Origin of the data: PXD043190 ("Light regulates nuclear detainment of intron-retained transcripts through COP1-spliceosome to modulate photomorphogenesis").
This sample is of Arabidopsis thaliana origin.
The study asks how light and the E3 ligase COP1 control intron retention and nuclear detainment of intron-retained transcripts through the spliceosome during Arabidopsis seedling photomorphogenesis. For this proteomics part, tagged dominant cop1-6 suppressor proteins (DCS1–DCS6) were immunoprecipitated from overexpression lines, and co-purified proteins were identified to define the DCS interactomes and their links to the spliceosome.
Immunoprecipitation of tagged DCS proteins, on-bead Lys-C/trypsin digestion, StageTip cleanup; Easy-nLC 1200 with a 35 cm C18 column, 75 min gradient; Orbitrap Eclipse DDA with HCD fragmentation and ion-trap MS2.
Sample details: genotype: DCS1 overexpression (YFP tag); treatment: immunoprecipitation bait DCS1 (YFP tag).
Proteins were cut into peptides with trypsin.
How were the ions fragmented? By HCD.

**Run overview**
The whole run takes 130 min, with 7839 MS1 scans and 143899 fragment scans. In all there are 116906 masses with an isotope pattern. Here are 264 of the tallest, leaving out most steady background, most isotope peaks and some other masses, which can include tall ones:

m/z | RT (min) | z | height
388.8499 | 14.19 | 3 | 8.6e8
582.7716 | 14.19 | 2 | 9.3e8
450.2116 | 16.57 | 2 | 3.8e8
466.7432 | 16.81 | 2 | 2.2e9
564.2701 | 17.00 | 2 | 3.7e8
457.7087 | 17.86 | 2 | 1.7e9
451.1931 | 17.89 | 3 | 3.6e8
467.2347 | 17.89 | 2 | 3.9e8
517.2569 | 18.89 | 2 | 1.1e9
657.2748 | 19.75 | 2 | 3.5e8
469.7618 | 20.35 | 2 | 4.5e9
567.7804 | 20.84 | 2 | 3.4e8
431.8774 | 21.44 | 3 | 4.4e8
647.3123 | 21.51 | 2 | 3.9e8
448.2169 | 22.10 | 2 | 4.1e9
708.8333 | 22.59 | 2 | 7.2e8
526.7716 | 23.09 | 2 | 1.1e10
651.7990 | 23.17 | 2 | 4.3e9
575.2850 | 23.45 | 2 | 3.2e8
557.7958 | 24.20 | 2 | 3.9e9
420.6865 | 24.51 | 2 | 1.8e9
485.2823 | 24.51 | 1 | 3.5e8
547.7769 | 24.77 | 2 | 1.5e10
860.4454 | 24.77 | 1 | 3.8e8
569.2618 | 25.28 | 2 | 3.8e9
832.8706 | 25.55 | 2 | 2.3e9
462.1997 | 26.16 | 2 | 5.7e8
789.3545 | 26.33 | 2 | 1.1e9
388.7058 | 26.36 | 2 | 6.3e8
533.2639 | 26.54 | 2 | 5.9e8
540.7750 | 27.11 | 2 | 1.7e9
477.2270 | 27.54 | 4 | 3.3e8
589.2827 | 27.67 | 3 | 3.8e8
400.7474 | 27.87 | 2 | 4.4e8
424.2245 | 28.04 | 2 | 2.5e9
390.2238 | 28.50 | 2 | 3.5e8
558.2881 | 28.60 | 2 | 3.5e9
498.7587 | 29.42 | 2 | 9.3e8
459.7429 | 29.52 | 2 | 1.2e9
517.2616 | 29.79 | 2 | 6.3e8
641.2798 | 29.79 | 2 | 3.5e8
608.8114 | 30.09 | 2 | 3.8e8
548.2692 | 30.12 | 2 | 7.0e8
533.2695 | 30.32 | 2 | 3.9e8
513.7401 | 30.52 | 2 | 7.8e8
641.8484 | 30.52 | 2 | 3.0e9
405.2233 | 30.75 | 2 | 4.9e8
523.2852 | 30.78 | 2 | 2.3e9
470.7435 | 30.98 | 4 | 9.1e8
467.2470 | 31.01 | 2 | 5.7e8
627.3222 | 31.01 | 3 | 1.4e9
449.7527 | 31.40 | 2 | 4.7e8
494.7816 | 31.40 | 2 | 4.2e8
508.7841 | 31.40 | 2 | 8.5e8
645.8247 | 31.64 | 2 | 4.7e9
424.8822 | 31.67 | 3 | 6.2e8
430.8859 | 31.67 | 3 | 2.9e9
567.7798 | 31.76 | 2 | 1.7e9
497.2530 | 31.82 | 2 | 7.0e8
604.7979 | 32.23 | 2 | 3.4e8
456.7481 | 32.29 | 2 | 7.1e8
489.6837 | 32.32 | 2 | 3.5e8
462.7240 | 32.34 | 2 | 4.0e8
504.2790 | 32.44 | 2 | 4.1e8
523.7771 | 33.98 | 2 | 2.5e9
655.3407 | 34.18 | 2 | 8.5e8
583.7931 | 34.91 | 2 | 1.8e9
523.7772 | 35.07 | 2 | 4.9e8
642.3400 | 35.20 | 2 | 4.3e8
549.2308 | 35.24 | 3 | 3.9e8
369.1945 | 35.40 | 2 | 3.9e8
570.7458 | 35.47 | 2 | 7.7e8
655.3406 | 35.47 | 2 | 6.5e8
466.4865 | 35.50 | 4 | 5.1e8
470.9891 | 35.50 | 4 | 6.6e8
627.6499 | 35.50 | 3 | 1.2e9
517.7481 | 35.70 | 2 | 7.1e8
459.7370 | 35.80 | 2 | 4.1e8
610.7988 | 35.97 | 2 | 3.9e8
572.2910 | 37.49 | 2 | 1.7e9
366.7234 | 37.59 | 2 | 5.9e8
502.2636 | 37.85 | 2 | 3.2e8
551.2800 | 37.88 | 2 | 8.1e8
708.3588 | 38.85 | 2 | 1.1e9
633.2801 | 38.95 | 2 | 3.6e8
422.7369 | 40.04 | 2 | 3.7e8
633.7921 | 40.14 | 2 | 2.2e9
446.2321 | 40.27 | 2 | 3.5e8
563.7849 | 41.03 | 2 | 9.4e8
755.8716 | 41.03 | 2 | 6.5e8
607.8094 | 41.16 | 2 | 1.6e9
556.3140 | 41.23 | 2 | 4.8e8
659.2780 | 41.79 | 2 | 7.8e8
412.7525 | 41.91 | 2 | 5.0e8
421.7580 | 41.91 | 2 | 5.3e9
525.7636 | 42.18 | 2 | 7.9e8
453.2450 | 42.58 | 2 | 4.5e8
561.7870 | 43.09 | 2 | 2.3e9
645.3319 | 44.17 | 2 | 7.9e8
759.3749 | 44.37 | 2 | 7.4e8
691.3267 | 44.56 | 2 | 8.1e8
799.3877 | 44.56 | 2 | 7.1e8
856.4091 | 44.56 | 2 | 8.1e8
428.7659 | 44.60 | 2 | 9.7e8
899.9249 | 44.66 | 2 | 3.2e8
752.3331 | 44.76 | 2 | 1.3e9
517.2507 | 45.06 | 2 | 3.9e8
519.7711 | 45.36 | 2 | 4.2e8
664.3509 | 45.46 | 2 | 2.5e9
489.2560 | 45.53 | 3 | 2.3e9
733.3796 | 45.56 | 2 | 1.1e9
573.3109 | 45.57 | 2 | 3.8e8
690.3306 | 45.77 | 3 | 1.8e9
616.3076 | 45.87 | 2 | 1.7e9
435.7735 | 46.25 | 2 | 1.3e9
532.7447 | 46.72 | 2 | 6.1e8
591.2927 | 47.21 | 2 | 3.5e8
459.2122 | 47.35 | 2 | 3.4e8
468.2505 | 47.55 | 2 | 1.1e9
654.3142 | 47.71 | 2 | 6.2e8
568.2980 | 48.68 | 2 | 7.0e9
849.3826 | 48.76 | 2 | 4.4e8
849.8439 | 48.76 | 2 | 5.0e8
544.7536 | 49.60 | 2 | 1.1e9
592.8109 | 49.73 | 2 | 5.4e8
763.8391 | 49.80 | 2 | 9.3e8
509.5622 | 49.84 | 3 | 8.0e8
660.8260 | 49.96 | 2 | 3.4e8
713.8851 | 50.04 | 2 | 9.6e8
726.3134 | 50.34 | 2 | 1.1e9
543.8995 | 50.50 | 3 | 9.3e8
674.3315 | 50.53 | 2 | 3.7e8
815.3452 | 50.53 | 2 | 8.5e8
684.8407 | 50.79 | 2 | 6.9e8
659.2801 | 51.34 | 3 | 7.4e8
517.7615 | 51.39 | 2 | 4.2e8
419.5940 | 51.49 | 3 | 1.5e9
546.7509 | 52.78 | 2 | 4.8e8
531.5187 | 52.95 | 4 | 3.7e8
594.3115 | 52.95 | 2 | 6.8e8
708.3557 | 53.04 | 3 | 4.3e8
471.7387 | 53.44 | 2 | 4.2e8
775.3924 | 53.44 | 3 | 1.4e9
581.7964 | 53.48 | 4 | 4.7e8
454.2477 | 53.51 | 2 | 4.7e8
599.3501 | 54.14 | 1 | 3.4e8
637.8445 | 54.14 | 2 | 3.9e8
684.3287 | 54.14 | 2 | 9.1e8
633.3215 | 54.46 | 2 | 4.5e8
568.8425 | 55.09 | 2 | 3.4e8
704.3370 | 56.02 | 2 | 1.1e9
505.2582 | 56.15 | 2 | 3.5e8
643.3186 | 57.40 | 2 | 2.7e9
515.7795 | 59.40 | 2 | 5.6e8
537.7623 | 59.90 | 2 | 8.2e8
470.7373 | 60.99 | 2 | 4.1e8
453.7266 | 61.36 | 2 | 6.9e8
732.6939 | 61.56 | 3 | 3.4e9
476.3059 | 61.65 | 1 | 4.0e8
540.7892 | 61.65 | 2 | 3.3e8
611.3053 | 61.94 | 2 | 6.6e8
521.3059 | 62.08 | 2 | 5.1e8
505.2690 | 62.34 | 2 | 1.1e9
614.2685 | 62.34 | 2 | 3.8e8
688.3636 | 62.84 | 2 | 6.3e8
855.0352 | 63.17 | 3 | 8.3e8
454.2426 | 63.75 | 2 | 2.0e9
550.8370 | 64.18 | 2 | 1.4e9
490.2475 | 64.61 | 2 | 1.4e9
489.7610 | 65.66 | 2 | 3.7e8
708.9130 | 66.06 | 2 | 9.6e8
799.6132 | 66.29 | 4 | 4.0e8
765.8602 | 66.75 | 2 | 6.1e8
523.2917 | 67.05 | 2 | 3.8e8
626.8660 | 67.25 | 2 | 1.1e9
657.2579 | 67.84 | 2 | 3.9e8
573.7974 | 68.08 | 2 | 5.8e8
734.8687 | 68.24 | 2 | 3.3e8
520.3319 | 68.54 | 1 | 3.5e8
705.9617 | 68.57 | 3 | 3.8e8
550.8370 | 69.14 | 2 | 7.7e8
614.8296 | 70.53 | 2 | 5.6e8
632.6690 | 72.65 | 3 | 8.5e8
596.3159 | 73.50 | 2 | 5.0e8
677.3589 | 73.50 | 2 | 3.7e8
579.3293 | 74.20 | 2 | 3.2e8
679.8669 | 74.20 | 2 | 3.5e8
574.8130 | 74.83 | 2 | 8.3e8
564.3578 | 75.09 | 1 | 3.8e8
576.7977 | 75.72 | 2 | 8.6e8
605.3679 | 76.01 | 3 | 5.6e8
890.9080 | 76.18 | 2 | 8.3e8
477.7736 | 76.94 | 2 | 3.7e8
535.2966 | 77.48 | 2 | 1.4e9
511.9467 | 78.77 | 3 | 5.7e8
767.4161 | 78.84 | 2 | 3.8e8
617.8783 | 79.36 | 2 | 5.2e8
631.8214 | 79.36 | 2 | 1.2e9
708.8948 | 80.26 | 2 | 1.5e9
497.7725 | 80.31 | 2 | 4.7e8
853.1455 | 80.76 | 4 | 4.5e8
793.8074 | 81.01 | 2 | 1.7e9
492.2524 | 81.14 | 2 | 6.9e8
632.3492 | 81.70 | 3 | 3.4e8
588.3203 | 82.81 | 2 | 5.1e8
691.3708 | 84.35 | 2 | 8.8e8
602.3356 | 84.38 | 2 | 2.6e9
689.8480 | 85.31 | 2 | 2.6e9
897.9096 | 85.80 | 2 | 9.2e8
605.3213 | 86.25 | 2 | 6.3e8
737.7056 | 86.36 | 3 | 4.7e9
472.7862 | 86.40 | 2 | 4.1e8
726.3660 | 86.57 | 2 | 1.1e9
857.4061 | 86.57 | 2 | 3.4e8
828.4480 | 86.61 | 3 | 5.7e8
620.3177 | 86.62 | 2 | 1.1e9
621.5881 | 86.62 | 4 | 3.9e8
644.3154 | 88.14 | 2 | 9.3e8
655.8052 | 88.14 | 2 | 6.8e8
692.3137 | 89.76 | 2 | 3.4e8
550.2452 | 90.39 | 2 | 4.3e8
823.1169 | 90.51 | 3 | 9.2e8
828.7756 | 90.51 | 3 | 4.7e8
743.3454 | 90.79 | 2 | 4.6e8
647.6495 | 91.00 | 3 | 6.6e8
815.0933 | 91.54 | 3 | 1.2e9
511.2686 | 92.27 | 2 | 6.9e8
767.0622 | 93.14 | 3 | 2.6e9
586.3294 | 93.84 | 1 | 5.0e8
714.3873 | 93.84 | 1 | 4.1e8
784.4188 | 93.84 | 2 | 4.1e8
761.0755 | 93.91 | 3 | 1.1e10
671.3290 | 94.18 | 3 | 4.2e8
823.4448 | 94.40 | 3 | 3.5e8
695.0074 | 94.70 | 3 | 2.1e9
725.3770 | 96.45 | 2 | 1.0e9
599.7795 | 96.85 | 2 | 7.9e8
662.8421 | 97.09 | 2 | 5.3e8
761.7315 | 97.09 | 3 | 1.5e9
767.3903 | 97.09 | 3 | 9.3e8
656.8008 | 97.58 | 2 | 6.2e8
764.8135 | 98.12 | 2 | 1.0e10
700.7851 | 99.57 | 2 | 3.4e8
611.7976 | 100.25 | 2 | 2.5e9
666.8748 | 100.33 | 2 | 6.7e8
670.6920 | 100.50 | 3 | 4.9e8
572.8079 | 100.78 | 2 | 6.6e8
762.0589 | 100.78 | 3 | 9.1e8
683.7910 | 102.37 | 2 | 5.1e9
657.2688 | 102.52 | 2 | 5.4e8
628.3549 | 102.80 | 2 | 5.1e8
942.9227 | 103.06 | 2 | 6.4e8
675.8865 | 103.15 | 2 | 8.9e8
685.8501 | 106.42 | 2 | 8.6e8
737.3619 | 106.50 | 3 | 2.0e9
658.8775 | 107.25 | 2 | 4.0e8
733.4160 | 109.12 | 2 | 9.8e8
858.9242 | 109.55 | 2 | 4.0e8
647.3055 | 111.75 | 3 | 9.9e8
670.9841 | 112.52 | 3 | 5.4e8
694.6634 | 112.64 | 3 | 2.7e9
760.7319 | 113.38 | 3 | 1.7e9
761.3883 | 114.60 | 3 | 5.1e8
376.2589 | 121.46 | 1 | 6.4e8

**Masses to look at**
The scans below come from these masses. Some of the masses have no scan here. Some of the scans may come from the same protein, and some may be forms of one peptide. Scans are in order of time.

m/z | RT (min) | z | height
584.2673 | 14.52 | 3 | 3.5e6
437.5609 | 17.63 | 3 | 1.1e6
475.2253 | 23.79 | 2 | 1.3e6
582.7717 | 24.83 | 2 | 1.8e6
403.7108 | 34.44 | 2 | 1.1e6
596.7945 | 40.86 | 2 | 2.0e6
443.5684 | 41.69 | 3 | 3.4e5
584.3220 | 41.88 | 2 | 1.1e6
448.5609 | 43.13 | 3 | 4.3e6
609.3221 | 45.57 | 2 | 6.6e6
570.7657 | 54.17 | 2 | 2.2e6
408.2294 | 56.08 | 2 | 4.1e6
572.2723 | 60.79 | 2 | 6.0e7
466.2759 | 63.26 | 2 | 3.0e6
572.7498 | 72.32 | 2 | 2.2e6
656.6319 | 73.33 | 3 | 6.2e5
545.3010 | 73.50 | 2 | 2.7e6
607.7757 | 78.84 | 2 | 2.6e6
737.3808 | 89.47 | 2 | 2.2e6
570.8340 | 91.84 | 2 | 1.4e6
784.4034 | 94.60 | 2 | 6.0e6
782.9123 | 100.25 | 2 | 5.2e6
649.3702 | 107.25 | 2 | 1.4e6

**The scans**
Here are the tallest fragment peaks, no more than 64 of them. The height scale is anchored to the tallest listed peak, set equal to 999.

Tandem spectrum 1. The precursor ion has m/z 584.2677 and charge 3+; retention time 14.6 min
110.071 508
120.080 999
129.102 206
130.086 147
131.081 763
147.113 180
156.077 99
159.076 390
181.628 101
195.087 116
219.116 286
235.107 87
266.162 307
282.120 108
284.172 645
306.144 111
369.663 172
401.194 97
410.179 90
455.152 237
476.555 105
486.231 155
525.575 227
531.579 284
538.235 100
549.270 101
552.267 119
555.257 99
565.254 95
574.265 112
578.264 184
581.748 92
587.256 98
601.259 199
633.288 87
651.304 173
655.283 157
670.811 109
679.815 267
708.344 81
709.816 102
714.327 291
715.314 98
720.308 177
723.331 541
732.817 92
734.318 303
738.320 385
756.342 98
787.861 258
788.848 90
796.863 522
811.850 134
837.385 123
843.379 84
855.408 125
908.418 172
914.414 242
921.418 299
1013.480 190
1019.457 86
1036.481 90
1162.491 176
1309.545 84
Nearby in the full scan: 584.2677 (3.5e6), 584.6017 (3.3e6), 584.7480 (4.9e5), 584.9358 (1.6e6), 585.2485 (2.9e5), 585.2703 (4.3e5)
Likeliest peptide: SAFSGHQQAVHDSDHK
Estimated confidence: 99%
Peaks accounted for: y1 at 147.113 | y2 at 284.172 | y4 at 486.231 | y5 at 601.259 | y6 at 738.320 | y6^2+ at 369.663 | y7 at 837.385 | y8 at 908.418 | y9 at 1036.481 | y11^2+ at 651.304 | y12^2+ at 679.815 | y13^2+ at 723.331 | y14^2+ at 796.863 | y14^3+ at 531.579 | y15^3+ at 555.257 | b2 at 159.076 | b3 at 306.144 | b6 at 587.256 | b7 at 715.314 | b8 at 843.379 | b9 at 914.414 | b10 at 1013.480 | b12^2+ at 633.288 | b14^2+ at 734.318 | y1-18 at 129.102 | y1-17 at 130.086 | y2-18 at 266.162 | y4-17^2+ at 235.107 | y6-18 at 720.308 | y9-17 at 1019.457 | y10-17^2+ at 574.265 | y12-18^2+ at 670.811 | y13-18^2+ at 714.327 | y14-18^2+ at 787.861 | a2 at 131.081 | precursor-18^3+ at 578.264 | internal GH at 195.087 | internal SGH at 282.120 | internal SGHQ at 410.179 | internal HDSD at 455.152 | immonium H at 110.071 | immonium F at 120.080

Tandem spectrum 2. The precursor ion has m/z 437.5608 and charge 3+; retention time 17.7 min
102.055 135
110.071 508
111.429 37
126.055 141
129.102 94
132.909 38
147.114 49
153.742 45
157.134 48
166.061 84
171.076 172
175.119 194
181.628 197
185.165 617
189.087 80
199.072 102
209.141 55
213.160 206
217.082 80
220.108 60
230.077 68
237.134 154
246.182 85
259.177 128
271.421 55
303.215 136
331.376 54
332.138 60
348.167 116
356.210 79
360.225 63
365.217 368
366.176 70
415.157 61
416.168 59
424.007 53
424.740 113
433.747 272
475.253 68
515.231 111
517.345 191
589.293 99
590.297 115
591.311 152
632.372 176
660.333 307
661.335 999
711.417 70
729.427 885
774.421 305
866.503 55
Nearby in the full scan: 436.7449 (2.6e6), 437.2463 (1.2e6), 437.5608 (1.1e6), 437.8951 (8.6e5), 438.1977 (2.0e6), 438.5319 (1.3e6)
Likeliest peptide: ESEVHPDTLKR
Estimated confidence: 99%
Peaks accounted for: y1 at 175.119 | y2 at 303.215 | y4 at 517.345 | y4^2+ at 259.177 | y5 at 632.372 | y6 at 729.427 | y6^2+ at 365.217 | y7^2+ at 433.747 | b2 at 217.082 | y6-18 at 711.417 | y6-18^2+ at 356.210 | y7-18^2+ at 424.740 | b2-18 at 199.072 | a1 at 102.055 | a2 at 189.087 | internal VH-28 at 209.141 | internal VH at 237.134 | internal EVH-18 at 348.167 | internal EVH at 366.176 | immonium H at 110.071
Likely interfering peptide: VLANDNVK, 2+, precursor 436.74. Ions: y1 at 147.114 | b2 at 213.160 | y2 at 246.182 | y3 at 360.225 | y4 at 475.253 | y5 at 589.293 | y6 at 660.333

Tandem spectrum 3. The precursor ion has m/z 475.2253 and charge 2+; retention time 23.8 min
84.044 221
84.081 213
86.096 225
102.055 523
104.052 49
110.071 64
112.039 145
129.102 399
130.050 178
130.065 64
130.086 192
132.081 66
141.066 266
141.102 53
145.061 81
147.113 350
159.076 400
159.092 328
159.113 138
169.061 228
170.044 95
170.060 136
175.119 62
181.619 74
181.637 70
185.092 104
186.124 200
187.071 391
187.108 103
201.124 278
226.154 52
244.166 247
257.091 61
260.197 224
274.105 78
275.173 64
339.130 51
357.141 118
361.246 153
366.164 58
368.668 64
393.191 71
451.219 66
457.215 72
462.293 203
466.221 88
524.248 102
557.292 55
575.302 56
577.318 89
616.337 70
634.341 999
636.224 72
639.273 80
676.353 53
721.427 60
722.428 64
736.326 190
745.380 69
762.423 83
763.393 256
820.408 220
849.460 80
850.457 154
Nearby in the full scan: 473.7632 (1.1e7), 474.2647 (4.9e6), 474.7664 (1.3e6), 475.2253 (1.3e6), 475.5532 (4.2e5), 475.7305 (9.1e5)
Likeliest peptide: [+42.0106]-SGEGDTTLK
Estimated confidence: 99%
Peaks accounted for: y1 at 147.113 | y2 at 260.197 | y3 at 361.246 | y4 at 462.293 | y5 at 577.318 | y6 at 634.341 | y8 at 820.408 | b1 at 130.050 | b2 at 187.071 | y1-18 at 129.102 | y1-17 at 130.086 | y6-18 at 616.337 | y7-18 at 745.380 | b2-18 at 169.061 | a1 at 102.055 | a2 at 159.076 | precursor-18^2+ at 466.221 | internal GDT at 274.105 | immonium E-18 at 84.044 | immonium K-17 at 84.081 | immonium L/I at 86.096

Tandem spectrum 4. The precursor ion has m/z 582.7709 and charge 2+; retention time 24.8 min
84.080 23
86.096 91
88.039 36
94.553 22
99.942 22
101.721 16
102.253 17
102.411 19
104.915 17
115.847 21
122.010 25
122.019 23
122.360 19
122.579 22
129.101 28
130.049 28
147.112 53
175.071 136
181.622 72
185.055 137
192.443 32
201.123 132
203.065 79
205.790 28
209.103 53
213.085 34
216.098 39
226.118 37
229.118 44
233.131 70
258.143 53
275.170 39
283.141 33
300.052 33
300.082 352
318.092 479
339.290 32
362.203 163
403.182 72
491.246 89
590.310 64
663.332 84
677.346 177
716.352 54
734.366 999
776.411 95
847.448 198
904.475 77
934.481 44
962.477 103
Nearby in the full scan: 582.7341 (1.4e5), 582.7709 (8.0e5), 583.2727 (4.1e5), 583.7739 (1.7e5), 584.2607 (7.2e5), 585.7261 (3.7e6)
Likeliest peptide: DSDIGSVESQK
Estimated confidence: 99%
Peaks accounted for: y1 at 147.112 | y2 at 275.170 | y3 at 362.203 | y4 at 491.246 | y5 at 590.310 | y6 at 677.346 | y7 at 734.366 | y8 at 847.448 | y9 at 962.477 | b2 at 203.065 | b3 at 318.092 | y1-18 at 129.101 | y2-17 at 258.143 | y7-18 at 716.352 | b2-18 at 185.055 | b3-18 at 300.082 | a1 at 88.039 | a2 at 175.071 | internal DI-28 at 201.123 | internal SQ at 216.098 | internal DI at 229.118 | internal SVES at 403.182 | immonium K-17 at 84.080 | immonium L/I at 86.096

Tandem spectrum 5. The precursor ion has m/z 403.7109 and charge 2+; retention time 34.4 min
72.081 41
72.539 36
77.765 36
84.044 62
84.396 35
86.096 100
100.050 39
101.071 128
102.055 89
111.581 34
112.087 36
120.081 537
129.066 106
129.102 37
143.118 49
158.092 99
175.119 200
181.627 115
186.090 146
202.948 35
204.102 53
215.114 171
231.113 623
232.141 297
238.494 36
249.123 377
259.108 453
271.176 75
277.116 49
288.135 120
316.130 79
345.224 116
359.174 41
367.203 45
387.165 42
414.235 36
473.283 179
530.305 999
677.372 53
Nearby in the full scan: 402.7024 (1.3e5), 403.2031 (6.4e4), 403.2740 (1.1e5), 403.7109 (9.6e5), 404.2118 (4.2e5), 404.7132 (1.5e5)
Likeliest peptide: EFGAGIGR
Estimated confidence: 99%
Peaks accounted for: y1 at 175.119 | y2 at 232.141 | y3 at 345.224 | y5 at 473.283 | y6 at 530.305 | y7 at 677.372 | b2 at 277.116 | y1-17 at 158.092 | y2-17 at 215.114 | b2-18 at 259.108 | b3-18 at 316.130 | b4-18 at 387.165 | a1 at 102.055 | a2 at 249.123 | internal GA-28 at 101.071 | internal GA at 129.066 | immonium E-18 at 84.044 | immonium L/I at 86.096 | immonium R-17 at 112.087 | immonium F at 120.081

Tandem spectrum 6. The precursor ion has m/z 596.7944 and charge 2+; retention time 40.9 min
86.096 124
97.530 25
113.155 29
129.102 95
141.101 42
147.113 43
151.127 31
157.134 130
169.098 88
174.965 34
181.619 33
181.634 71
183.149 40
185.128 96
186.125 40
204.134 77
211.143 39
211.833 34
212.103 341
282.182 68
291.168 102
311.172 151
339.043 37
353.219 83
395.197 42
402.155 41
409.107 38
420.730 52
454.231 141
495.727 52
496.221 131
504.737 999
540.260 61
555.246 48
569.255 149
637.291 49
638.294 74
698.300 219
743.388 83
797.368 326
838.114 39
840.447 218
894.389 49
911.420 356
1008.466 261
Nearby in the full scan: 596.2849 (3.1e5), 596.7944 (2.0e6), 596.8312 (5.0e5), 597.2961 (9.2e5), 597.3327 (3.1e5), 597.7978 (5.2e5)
Likeliest peptide: LAPNVEDYSGK
Estimated confidence: 99%
Peaks accounted for: y1 at 147.113 | y2 at 204.134 | y3 at 291.168 | y4 at 454.231 | y5 at 569.255 | y6 at 698.300 | y7 at 797.368 | y8 at 911.420 | y9 at 1008.466 | y9^2+ at 504.737 | y10^2+ at 540.260 | b2 at 185.128 | b3 at 282.182 | y1-18 at 129.102 | y2-18 at 186.125 | y8-17 at 894.389 | y9-18^2+ at 495.727 | y9-17^2+ at 496.221 | a2 at 157.134 | internal AP-28 at 141.101 | internal AP at 169.098 | internal PN at 212.103 | internal PNV at 311.172 | internal PNVED at 555.246 | immonium L/I at 86.096

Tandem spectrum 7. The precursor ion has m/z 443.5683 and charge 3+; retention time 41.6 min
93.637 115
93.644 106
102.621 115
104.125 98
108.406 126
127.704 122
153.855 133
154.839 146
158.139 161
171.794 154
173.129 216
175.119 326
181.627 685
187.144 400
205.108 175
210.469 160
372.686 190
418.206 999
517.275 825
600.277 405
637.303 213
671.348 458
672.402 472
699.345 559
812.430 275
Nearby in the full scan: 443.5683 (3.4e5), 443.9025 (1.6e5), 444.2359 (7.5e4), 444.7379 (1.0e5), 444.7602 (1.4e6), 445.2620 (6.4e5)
Likeliest peptide: DGRVDGVIVGADR
Estimated confidence: 90%
Peaks accounted for: y1 at 175.119 | y4 at 418.206 | y5 at 517.275 | b6 at 600.277 | b7 at 699.345 | b8 at 812.430 | a7 at 671.348

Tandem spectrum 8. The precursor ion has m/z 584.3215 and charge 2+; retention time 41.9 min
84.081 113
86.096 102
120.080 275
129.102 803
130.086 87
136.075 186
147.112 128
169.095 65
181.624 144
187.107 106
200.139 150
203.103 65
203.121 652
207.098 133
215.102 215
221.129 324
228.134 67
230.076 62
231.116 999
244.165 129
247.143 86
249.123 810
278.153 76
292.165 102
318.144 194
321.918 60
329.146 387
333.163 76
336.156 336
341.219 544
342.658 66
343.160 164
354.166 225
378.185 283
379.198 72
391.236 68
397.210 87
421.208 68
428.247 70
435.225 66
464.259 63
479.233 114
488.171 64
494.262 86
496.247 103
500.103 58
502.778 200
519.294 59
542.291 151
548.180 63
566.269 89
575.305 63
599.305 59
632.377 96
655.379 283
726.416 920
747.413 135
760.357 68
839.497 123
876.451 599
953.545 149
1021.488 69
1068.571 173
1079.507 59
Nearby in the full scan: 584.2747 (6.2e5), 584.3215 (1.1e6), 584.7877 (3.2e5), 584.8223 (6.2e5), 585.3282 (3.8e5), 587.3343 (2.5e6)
Likeliest peptide: VDNIAINSPPK
Estimated confidence: 99%
Peaks accounted for: y1 at 147.112 | y2 at 244.165 | y3 at 341.219 | y4 at 428.247 | y5 at 542.291 | y6 at 655.379 | y7 at 726.416 | y8 at 839.497 | y9 at 953.545 | y10 at 1068.571 | b2 at 215.102 | b3 at 329.146 | y1-18 at 129.102 | y1-17 at 130.086 | b5-17 at 496.247 | a2 at 187.107 | internal DNI at 343.160 | immonium K-17 at 84.081 | immonium L/I at 86.096
Likely interfering peptide: YKEDIQLMK, 2+, precursor 584.31. Ions: y2 at 278.153 | b2 at 292.165 | y3 at 391.236 | b3 at 421.208 | y4 at 519.294 | y5 at 632.377 | y7 at 876.451

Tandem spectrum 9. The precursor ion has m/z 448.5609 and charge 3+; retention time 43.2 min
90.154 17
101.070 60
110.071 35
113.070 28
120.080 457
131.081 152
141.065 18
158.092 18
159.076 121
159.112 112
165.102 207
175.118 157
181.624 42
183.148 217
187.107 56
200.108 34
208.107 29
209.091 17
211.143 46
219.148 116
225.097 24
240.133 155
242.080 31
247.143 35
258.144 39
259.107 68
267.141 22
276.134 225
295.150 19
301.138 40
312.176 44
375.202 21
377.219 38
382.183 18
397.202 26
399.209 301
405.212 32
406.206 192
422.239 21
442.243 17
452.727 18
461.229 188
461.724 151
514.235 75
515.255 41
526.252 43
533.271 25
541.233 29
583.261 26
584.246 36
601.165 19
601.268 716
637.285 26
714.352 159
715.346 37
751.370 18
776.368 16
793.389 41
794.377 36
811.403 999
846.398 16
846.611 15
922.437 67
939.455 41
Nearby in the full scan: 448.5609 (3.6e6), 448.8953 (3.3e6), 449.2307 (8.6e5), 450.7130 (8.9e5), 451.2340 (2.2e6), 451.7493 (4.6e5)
Likeliest peptide: ASVFQPISDSHR
Estimated confidence: 99%
Peaks accounted for: y1 at 175.118 | y2 at 312.176 | y3 at 399.209 | y3^2+ at 200.108 | y4 at 514.235 | y5 at 601.268 | y5^2+ at 301.138 | y6 at 714.352 | y7 at 811.403 | y7^2+ at 406.206 | y8 at 939.455 | b2 at 159.076 | b3 at 258.144 | b4 at 405.212 | b5 at 533.271 | y1-17 at 158.092 | y2-17 at 295.150 | y3-17 at 382.183 | y5-18 at 583.261 | y5-17 at 584.246 | y7-18 at 793.389 | y7-17 at 794.377 | y7-18^2+ at 397.202 | y8-17 at 922.437 | y8-18^2+ at 461.229 | y8-17^2+ at 461.724 | b2-18 at 141.065 | b3-18 at 240.133 | b5-18 at 515.255 | a2 at 131.081 | a4 at 377.219 | internal SV-28 at 159.112 | internal PI-28 at 183.148 | internal SV at 187.107 | internal PI at 211.143 | internal VF-28 at 219.148 | internal SH at 225.097 | internal VF at 247.143 | internal FQ at 276.134 | internal VFQ at 375.202 | immonium Q at 101.070 | immonium H at 110.071 | immonium F at 120.080

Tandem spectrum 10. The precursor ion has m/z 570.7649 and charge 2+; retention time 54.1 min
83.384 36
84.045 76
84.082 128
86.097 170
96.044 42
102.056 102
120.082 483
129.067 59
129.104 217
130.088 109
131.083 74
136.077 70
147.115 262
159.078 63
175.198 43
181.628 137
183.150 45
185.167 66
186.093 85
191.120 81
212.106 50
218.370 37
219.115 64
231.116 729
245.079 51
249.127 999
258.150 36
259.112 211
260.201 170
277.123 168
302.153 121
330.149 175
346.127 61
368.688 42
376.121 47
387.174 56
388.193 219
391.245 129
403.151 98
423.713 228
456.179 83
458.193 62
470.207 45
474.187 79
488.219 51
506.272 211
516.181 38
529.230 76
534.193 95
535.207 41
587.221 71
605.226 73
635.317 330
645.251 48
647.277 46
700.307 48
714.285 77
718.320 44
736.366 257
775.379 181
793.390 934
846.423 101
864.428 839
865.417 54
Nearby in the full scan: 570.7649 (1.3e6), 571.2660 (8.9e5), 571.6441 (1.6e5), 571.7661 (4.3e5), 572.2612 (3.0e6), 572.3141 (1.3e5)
Likeliest peptide: EFAGTEDMIK
Estimated confidence: 99%
Peaks accounted for: y1 at 147.115 | y2 at 260.201 | y3 at 391.245 | y4 at 506.272 | y5 at 635.317 | y6 at 736.366 | y6^2+ at 368.688 | y7 at 793.390 | y8 at 864.428 | b2 at 277.123 | y1-18 at 129.104 | y1-17 at 130.088 | y7-18 at 775.379 | y7-18^2+ at 388.193 | y8-18 at 846.423 | y8-18^2+ at 423.713 | b2-18 at 259.112 | b3-18 at 330.149 | b4-18 at 387.174 | b5-18 at 488.219 | a1 at 102.056 | a2 at 249.127 | internal AG at 129.067 | internal GT-28 at 131.083 | internal GT at 159.078 | internal FA-28 at 191.120 | internal FA at 219.115 | internal ED at 245.079 | internal EDM at 376.121 | internal GTED at 403.151 | immonium E-18 at 84.045 | immonium K-17 at 84.082 | immonium L/I at 86.097 | immonium F at 120.082

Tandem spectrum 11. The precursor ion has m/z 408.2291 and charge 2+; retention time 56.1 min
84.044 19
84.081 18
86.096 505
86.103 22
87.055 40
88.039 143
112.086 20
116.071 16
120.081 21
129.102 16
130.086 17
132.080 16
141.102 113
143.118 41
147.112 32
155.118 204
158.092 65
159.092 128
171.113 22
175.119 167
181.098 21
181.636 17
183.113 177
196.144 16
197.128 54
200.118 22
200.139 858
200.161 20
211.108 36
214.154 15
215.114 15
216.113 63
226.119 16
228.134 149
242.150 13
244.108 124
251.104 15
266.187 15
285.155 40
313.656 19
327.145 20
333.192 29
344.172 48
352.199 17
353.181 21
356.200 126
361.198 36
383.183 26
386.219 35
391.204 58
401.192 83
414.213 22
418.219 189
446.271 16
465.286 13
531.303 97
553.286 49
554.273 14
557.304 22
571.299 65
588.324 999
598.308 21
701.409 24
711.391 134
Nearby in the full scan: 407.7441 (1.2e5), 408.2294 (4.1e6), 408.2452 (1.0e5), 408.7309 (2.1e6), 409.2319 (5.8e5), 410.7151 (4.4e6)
Likeliest peptide: NIGIGWR
Estimated confidence: 99%
Peaks accounted for: y1 at 175.119 | y2 at 361.198 | y3 at 418.219 | y4 at 531.303 | y5 at 588.324 | y6 at 701.409 | b2 at 228.134 | b3 at 285.155 | y1-17 at 158.092 | y2-17 at 344.172 | y3-17 at 401.192 | y5-17 at 571.299 | b2-17 at 211.108 | a1 at 87.055 | a2 at 200.139 | internal IG-28 at 143.118 | internal IG at 171.113 | internal GW-28 at 216.113 | internal GW at 244.108 | internal GIGW at 414.213 | immonium L/I at 86.096 | immonium R-17 at 112.086 | immonium W at 159.092

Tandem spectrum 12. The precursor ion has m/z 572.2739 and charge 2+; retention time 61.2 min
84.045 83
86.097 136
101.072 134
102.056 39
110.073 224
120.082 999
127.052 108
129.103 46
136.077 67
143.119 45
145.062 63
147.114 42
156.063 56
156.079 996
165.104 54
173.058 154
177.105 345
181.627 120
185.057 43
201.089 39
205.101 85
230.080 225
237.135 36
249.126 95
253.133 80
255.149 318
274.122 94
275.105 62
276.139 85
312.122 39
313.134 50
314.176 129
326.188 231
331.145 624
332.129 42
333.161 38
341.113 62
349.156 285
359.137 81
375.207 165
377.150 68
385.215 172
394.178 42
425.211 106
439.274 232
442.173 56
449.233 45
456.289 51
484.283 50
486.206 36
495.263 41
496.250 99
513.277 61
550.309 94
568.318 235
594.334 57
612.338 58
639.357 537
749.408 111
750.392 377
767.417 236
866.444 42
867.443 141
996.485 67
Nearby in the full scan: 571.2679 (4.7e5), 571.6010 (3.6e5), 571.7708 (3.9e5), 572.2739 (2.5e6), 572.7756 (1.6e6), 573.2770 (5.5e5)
Likeliest peptide: not identified

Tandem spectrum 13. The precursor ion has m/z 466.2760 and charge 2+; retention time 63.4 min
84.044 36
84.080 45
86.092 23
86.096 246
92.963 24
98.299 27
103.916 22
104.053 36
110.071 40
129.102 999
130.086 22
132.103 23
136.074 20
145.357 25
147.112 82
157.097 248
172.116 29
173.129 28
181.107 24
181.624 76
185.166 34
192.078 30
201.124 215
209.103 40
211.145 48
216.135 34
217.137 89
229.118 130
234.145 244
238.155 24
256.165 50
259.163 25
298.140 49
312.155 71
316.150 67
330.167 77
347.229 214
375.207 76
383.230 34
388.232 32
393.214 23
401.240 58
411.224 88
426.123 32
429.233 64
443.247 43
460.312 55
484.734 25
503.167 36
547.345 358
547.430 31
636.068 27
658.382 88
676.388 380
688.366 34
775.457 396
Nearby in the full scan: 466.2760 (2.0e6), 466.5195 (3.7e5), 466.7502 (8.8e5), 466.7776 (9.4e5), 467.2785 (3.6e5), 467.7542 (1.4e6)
Likeliest peptide: GVVESILSK
Estimated confidence: 99%
Peaks accounted for: y1 at 147.112 | y2 at 234.145 | y3 at 347.229 | y4 at 460.312 | y5 at 547.345 | y6 at 676.388 | y7 at 775.457 | y7^2+ at 388.232 | b2 at 157.097 | b3 at 256.165 | y1-17 at 130.086 | y2-18 at 216.135 | y6-18 at 658.382 | b3-18 at 238.155 | a2 at 129.102 | internal SI-28 at 173.129 | internal SI at 201.124 | internal VE at 229.118 | internal VES-18 at 298.140 | internal ESI-18 at 312.155 | internal VES at 316.150 | internal ESI at 330.167 | internal SILS at 401.240 | internal VESI at 429.233 | internal ESIL at 443.247 | immonium E-18 at 84.044 | immonium K-17 at 84.080 | immonium L/I at 86.096

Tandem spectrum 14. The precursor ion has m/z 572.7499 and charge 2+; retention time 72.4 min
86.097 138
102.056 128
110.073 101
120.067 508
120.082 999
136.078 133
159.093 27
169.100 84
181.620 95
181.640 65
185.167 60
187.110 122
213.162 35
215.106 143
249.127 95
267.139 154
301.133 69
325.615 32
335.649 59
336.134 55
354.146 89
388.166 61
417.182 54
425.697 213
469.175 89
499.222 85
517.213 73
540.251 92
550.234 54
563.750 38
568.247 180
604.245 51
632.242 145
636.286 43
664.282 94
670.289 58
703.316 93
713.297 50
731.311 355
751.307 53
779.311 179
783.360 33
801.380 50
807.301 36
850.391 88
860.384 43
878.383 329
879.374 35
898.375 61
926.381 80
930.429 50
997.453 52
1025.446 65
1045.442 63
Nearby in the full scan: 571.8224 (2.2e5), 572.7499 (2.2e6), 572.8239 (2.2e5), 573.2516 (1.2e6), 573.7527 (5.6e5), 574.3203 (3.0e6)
Likeliest peptide: VDESHYFFT
Estimated confidence: 99%
Peaks accounted for: y1 at 120.067 | y2 at 267.139 | y8 at 1045.442 | b2 at 215.106 | b5 at 568.247 | b6 at 731.311 | b7 at 878.383 | b8 at 1025.446 | y1-18 at 102.056 | y2-18 at 249.127 | y6-18 at 783.360 | b5-18 at 550.234 | b6-18 at 713.297 | a2 at 187.110 | a5 at 540.251 | a6 at 703.316 | a7 at 850.391 | a8 at 997.453 | precursor-18^2+ at 563.750 | internal HY at 301.133 | internal ESH-18 at 336.134 | internal ESH at 354.146 | internal SHY at 388.166 | internal DESH at 469.175 | internal ESHY at 517.213 | immonium H at 110.073 | immonium F at 120.082 | immonium Y at 136.078

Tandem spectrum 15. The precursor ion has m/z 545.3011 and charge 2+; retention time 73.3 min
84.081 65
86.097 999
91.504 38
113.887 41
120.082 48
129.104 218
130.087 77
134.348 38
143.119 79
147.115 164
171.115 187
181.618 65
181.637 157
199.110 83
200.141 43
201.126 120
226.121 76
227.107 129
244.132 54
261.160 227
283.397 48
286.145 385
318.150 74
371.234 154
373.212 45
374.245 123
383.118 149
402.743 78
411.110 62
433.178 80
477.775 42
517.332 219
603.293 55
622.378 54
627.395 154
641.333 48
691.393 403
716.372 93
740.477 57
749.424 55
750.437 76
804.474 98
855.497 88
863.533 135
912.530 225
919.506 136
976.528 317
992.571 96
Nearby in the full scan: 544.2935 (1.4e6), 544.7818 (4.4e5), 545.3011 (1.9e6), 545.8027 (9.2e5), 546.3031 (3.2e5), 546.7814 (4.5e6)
Likeliest peptide: LGDIM[+15.9949]GLLNK
Estimated confidence: 99%
Peaks accounted for: y1 at 147.115 | y2 at 261.160 | y3 at 374.245 | y6 at 691.393 | y7 at 804.474 | y7^2+ at 402.743 | y8 at 919.506 | y9 at 976.528 | b2 at 171.115 | b3 at 286.145 | b6 at 603.293 | b7 at 716.372 | y1-18 at 129.104 | y1-17 at 130.087 | y2-17 at 244.132 | y6-64 at 627.395 | y7-64 at 740.477 | y9-64 at 912.530 | a2 at 143.119 | immonium K-17 at 84.081 | immonium L/I at 86.097

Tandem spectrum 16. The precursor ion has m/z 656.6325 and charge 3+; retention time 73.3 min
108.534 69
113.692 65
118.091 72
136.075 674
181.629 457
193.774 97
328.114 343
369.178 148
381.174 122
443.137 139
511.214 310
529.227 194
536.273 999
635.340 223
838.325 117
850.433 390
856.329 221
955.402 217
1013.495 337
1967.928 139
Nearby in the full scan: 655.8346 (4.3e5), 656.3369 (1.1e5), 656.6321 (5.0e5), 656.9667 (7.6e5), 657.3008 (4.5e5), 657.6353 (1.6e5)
Likeliest peptide: QEGVDPDDVYSQVPYEK
Estimated confidence: 90%
Peaks accounted for: y4 at 536.273 | y5 at 635.340 | y7 at 850.433 | y8 at 1013.495 | b5 at 529.227 | b8 at 856.329 | b9 at 955.402 | b5-18 at 511.214 | b8-18 at 838.325 | internal DPD at 328.114 | internal GVDP at 369.178 | immonium Y at 136.075

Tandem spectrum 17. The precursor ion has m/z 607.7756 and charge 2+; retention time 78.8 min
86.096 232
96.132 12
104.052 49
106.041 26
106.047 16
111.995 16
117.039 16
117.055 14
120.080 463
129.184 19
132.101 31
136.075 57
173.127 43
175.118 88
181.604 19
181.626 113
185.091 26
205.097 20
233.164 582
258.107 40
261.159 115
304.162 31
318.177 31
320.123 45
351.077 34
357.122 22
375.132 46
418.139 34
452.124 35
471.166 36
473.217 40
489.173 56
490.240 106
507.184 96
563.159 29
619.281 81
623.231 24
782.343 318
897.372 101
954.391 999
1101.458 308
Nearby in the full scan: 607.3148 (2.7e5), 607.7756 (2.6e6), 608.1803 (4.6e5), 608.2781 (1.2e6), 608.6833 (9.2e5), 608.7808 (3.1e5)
Likeliest peptide: LFGDYEWER
Estimated confidence: 99%
Peaks accounted for: y1 at 175.118 | y2 at 304.162 | y3 at 490.240 | y4 at 619.281 | y5 at 782.343 | y6 at 897.372 | y7 at 954.391 | y8 at 1101.458 | b2 at 261.159 | b3 at 318.177 | y3-17 at 473.217 | a2 at 233.164 | internal FG at 205.097 | internal FGD at 320.123 | immonium L/I at 86.096 | immonium F at 120.080 | immonium Y at 136.075

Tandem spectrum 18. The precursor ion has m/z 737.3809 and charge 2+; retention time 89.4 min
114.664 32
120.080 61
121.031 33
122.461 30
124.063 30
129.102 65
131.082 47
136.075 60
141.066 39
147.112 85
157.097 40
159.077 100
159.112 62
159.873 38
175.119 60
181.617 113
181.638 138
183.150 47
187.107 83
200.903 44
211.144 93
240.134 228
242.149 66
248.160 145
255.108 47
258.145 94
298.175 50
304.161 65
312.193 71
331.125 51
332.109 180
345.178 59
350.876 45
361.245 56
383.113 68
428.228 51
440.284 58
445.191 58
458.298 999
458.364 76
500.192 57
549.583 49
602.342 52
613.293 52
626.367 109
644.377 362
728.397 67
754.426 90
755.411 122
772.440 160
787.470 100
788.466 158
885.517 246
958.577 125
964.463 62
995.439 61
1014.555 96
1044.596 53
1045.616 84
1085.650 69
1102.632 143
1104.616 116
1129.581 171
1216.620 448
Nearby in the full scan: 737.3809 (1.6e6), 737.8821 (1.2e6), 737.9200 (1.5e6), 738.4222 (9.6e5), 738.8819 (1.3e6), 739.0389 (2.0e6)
Likeliest peptide: ASVSDEIQWPLTK
Estimated confidence: 99%
Peaks accounted for: y1 at 147.112 | y2 at 248.160 | y3 at 361.245 | y4 at 458.298 | y5 at 644.377 | y6 at 772.440 | y7 at 885.517 | y8 at 1014.555 | y9 at 1129.581 | y10 at 1216.620 | b2 at 159.077 | b3 at 258.145 | b4 at 345.178 | y1-18 at 129.102 | y4-18 at 440.284 | y5-18 at 626.367 | y6-18 at 754.426 | y6-17 at 755.411 | b2-18 at 141.066 | b3-18 at 240.134 | a2 at 131.082 | internal SV-28 at 159.112 | internal PL-28 at 183.150 | internal SV at 187.107 | internal PL at 211.144 | internal IQ at 242.149 | internal PLT at 312.193 | internal SDE at 332.109 | internal IQW at 428.228 | internal SDEI at 445.191

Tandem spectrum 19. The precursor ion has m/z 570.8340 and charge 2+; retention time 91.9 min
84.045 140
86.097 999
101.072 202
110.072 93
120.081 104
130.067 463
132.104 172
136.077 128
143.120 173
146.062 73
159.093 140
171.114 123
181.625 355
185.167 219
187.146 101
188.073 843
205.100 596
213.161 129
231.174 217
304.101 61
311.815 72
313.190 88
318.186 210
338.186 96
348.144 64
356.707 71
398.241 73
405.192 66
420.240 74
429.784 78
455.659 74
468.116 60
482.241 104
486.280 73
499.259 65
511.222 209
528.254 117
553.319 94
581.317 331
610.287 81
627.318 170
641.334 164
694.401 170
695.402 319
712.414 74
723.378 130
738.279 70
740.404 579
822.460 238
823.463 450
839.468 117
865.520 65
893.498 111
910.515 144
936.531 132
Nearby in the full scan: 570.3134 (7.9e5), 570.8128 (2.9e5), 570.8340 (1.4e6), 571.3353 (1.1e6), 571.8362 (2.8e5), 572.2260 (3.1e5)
Likeliest peptide: IVQGENVVAVL
Estimated confidence: 99%
Peaks accounted for: y1 at 132.104 | y2 at 231.174 | b2 at 213.161 | b4 at 398.241 | b6 at 641.334 | b7 at 740.404 | b8 at 839.468 | b9 at 910.515 | b7-17 at 723.378 | b8-17 at 822.460 | b9-17 at 893.498 | a2 at 185.167 | internal NVV at 313.190 | immonium E-18 at 84.045 | immonium L/I at 86.097 | immonium Q at 101.072

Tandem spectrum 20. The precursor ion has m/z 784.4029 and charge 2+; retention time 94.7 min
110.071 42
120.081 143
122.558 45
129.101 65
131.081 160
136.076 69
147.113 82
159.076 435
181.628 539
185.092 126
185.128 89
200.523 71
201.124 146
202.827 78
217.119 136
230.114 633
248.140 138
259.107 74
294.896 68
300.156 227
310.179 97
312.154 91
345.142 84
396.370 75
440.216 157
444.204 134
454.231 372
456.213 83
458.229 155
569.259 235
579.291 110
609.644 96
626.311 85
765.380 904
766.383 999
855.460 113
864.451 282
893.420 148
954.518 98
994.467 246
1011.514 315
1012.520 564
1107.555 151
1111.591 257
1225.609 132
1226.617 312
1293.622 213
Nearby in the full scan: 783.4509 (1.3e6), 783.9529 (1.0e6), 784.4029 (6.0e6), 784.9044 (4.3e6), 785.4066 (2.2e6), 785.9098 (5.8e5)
Likeliest peptide: SAALDVFVPVDGSYK
Estimated confidence: 99%
Peaks accounted for: y1 at 147.113 | y2 at 310.179 | y4 at 454.231 | y5 at 569.259 | y7 at 765.380 | y8 at 864.451 | y9 at 1011.514 | y11 at 1225.609 | b2 at 159.076 | b3 at 230.114 | b5 at 458.229 | y1-18 at 129.101 | b5-18 at 440.216 | a2 at 131.081 | internal AL at 185.128 | internal ALD at 300.156 | internal PVD at 312.154 | internal PVDGS at 456.213 | immonium F at 120.081 | immonium Y at 136.076

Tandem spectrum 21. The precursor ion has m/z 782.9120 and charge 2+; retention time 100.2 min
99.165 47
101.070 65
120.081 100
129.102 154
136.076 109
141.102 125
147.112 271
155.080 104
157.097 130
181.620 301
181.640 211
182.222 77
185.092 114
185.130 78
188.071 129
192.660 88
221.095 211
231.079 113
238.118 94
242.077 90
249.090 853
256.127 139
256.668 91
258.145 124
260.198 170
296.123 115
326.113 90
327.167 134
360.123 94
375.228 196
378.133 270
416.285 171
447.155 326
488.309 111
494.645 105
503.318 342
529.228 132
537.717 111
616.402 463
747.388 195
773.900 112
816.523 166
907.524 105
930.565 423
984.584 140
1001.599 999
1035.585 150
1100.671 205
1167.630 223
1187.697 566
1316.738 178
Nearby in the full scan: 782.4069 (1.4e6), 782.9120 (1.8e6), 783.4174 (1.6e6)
Likeliest peptide: M[+15.9949]TESVANSILSGVLK
Estimated confidence: 99%
Peaks accounted for: y1 at 147.112 | y2 at 260.198 | y4 at 416.285 | y5 at 503.318 | y6 at 616.402 | y8 at 816.523 | y9 at 930.565 | y10 at 1001.599 | y11 at 1100.671 | y12 at 1187.697 | y13 at 1316.738 | b2 at 249.090 | b3 at 378.133 | y1-18 at 129.102 | y10-17 at 984.584 | b2-64 at 185.092 | b2-18 at 231.079 | b3-18 at 360.123 | b4-18 at 447.155 | a2 at 221.095 | precursor-18^2+ at 773.900 | internal GV at 157.097 | internal SVA at 258.145

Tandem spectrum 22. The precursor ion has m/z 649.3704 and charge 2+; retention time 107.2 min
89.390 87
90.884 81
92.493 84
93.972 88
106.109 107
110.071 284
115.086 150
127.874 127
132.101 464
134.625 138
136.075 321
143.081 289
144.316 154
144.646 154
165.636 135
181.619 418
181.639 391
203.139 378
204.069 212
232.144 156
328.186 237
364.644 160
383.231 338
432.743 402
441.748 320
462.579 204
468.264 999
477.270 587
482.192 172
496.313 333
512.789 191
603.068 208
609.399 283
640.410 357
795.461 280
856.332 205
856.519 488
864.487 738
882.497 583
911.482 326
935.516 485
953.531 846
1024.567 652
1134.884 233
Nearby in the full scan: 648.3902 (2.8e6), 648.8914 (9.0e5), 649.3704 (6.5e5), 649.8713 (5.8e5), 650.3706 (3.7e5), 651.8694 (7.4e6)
Likeliest peptide: IPATLIADSAAAAL
Estimated confidence: 99%
Peaks accounted for: y1 at 132.101 | y2 at 203.139 | b4 at 383.231 | b5 at 496.313 | b6 at 609.399 | b8 at 795.461 | b9 at 882.497 | b10 at 953.531 | b11 at 1024.567 | b9-18 at 864.487 | b10-18 at 935.516

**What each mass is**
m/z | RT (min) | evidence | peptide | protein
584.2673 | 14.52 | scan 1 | SAFSGHQQAVHDSDHK | GSDA
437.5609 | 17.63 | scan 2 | ESEVHPDTLKR | ERD7
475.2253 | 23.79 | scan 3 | [+42.0106]-SGEGDTTLK | At2g05830
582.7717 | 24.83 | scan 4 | DSDIGSVESQK | RPN2
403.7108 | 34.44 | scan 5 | EFGAGIGR | NMT3
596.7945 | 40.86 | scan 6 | LAPNVEDYSGK | ERD7
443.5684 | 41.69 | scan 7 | DGRVDGVIVGADR | At2g05830
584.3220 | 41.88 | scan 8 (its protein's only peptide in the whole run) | VDNIAINSPPK | sphingolipid 8-(E/Z)-desaturase (A0A7G2EHC9) (rests on one peptide)
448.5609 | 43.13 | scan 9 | ASVFQPISDSHR | RPN2
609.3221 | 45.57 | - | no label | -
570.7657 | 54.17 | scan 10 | EFAGTEDMIK | LKHA4
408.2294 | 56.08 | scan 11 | NIGIGWR | LKHA4
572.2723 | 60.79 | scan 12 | no label | -
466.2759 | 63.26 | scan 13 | GVVESILSK | LKHA4
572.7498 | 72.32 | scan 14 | VDESHYFFT | ERD7
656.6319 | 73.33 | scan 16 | QEGVDPDDVYSQVPYEK | LKHA4
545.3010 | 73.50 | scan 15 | LGDIM[+15.9949]GLLNK | At5g47190
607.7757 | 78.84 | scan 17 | LFGDYEWER | LKHA4
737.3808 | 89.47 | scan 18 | ASVSDEIQWPLTK | ERD7
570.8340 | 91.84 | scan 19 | IVQGENVVAVL | ERD7
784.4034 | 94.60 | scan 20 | SAALDVFVPVDGSYK | RPN2
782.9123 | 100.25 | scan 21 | M[+15.9949]TESVANSILSGVLK | ERD7
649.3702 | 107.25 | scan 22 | IPATLIADSAAAAL | At2g05830

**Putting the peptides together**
- Scans 2, 6, 14, 18, 19 and 21: 6 peptides of Protein EARLY-RESPONSIVE TO DEHYDRATION 7, chloroplastic (ERD7, O48832). These scans cover residues 101-124, 131-139, 243-253, 297-307 and 317-331 of its 452 residues.
- Scans 3, 7 and 22: 3 peptides of Methylthioribose-1-phosphate isomerase (At2g05830, Q9ZUG4). These scans cover residues 2-10, 226-239 and 242-254 of its 374 residues.
- Scans 4, 9 and 20: 3 peptides of Dolichyl-diphosphooligosaccharide--protein glycosyltransferase subunit 2 (RPN2, Q93Z16). These scans cover residues 22-48 and 434-444 of its 691 residues.
- Scans 10, 11, 13, 16 and 17: 5 peptides of Leucine aminopeptidase (LKHA4, Q9FY49). These scans cover residues 247-256, 261-269, 355-361, 383-399 and 606-614 of its 616 residues.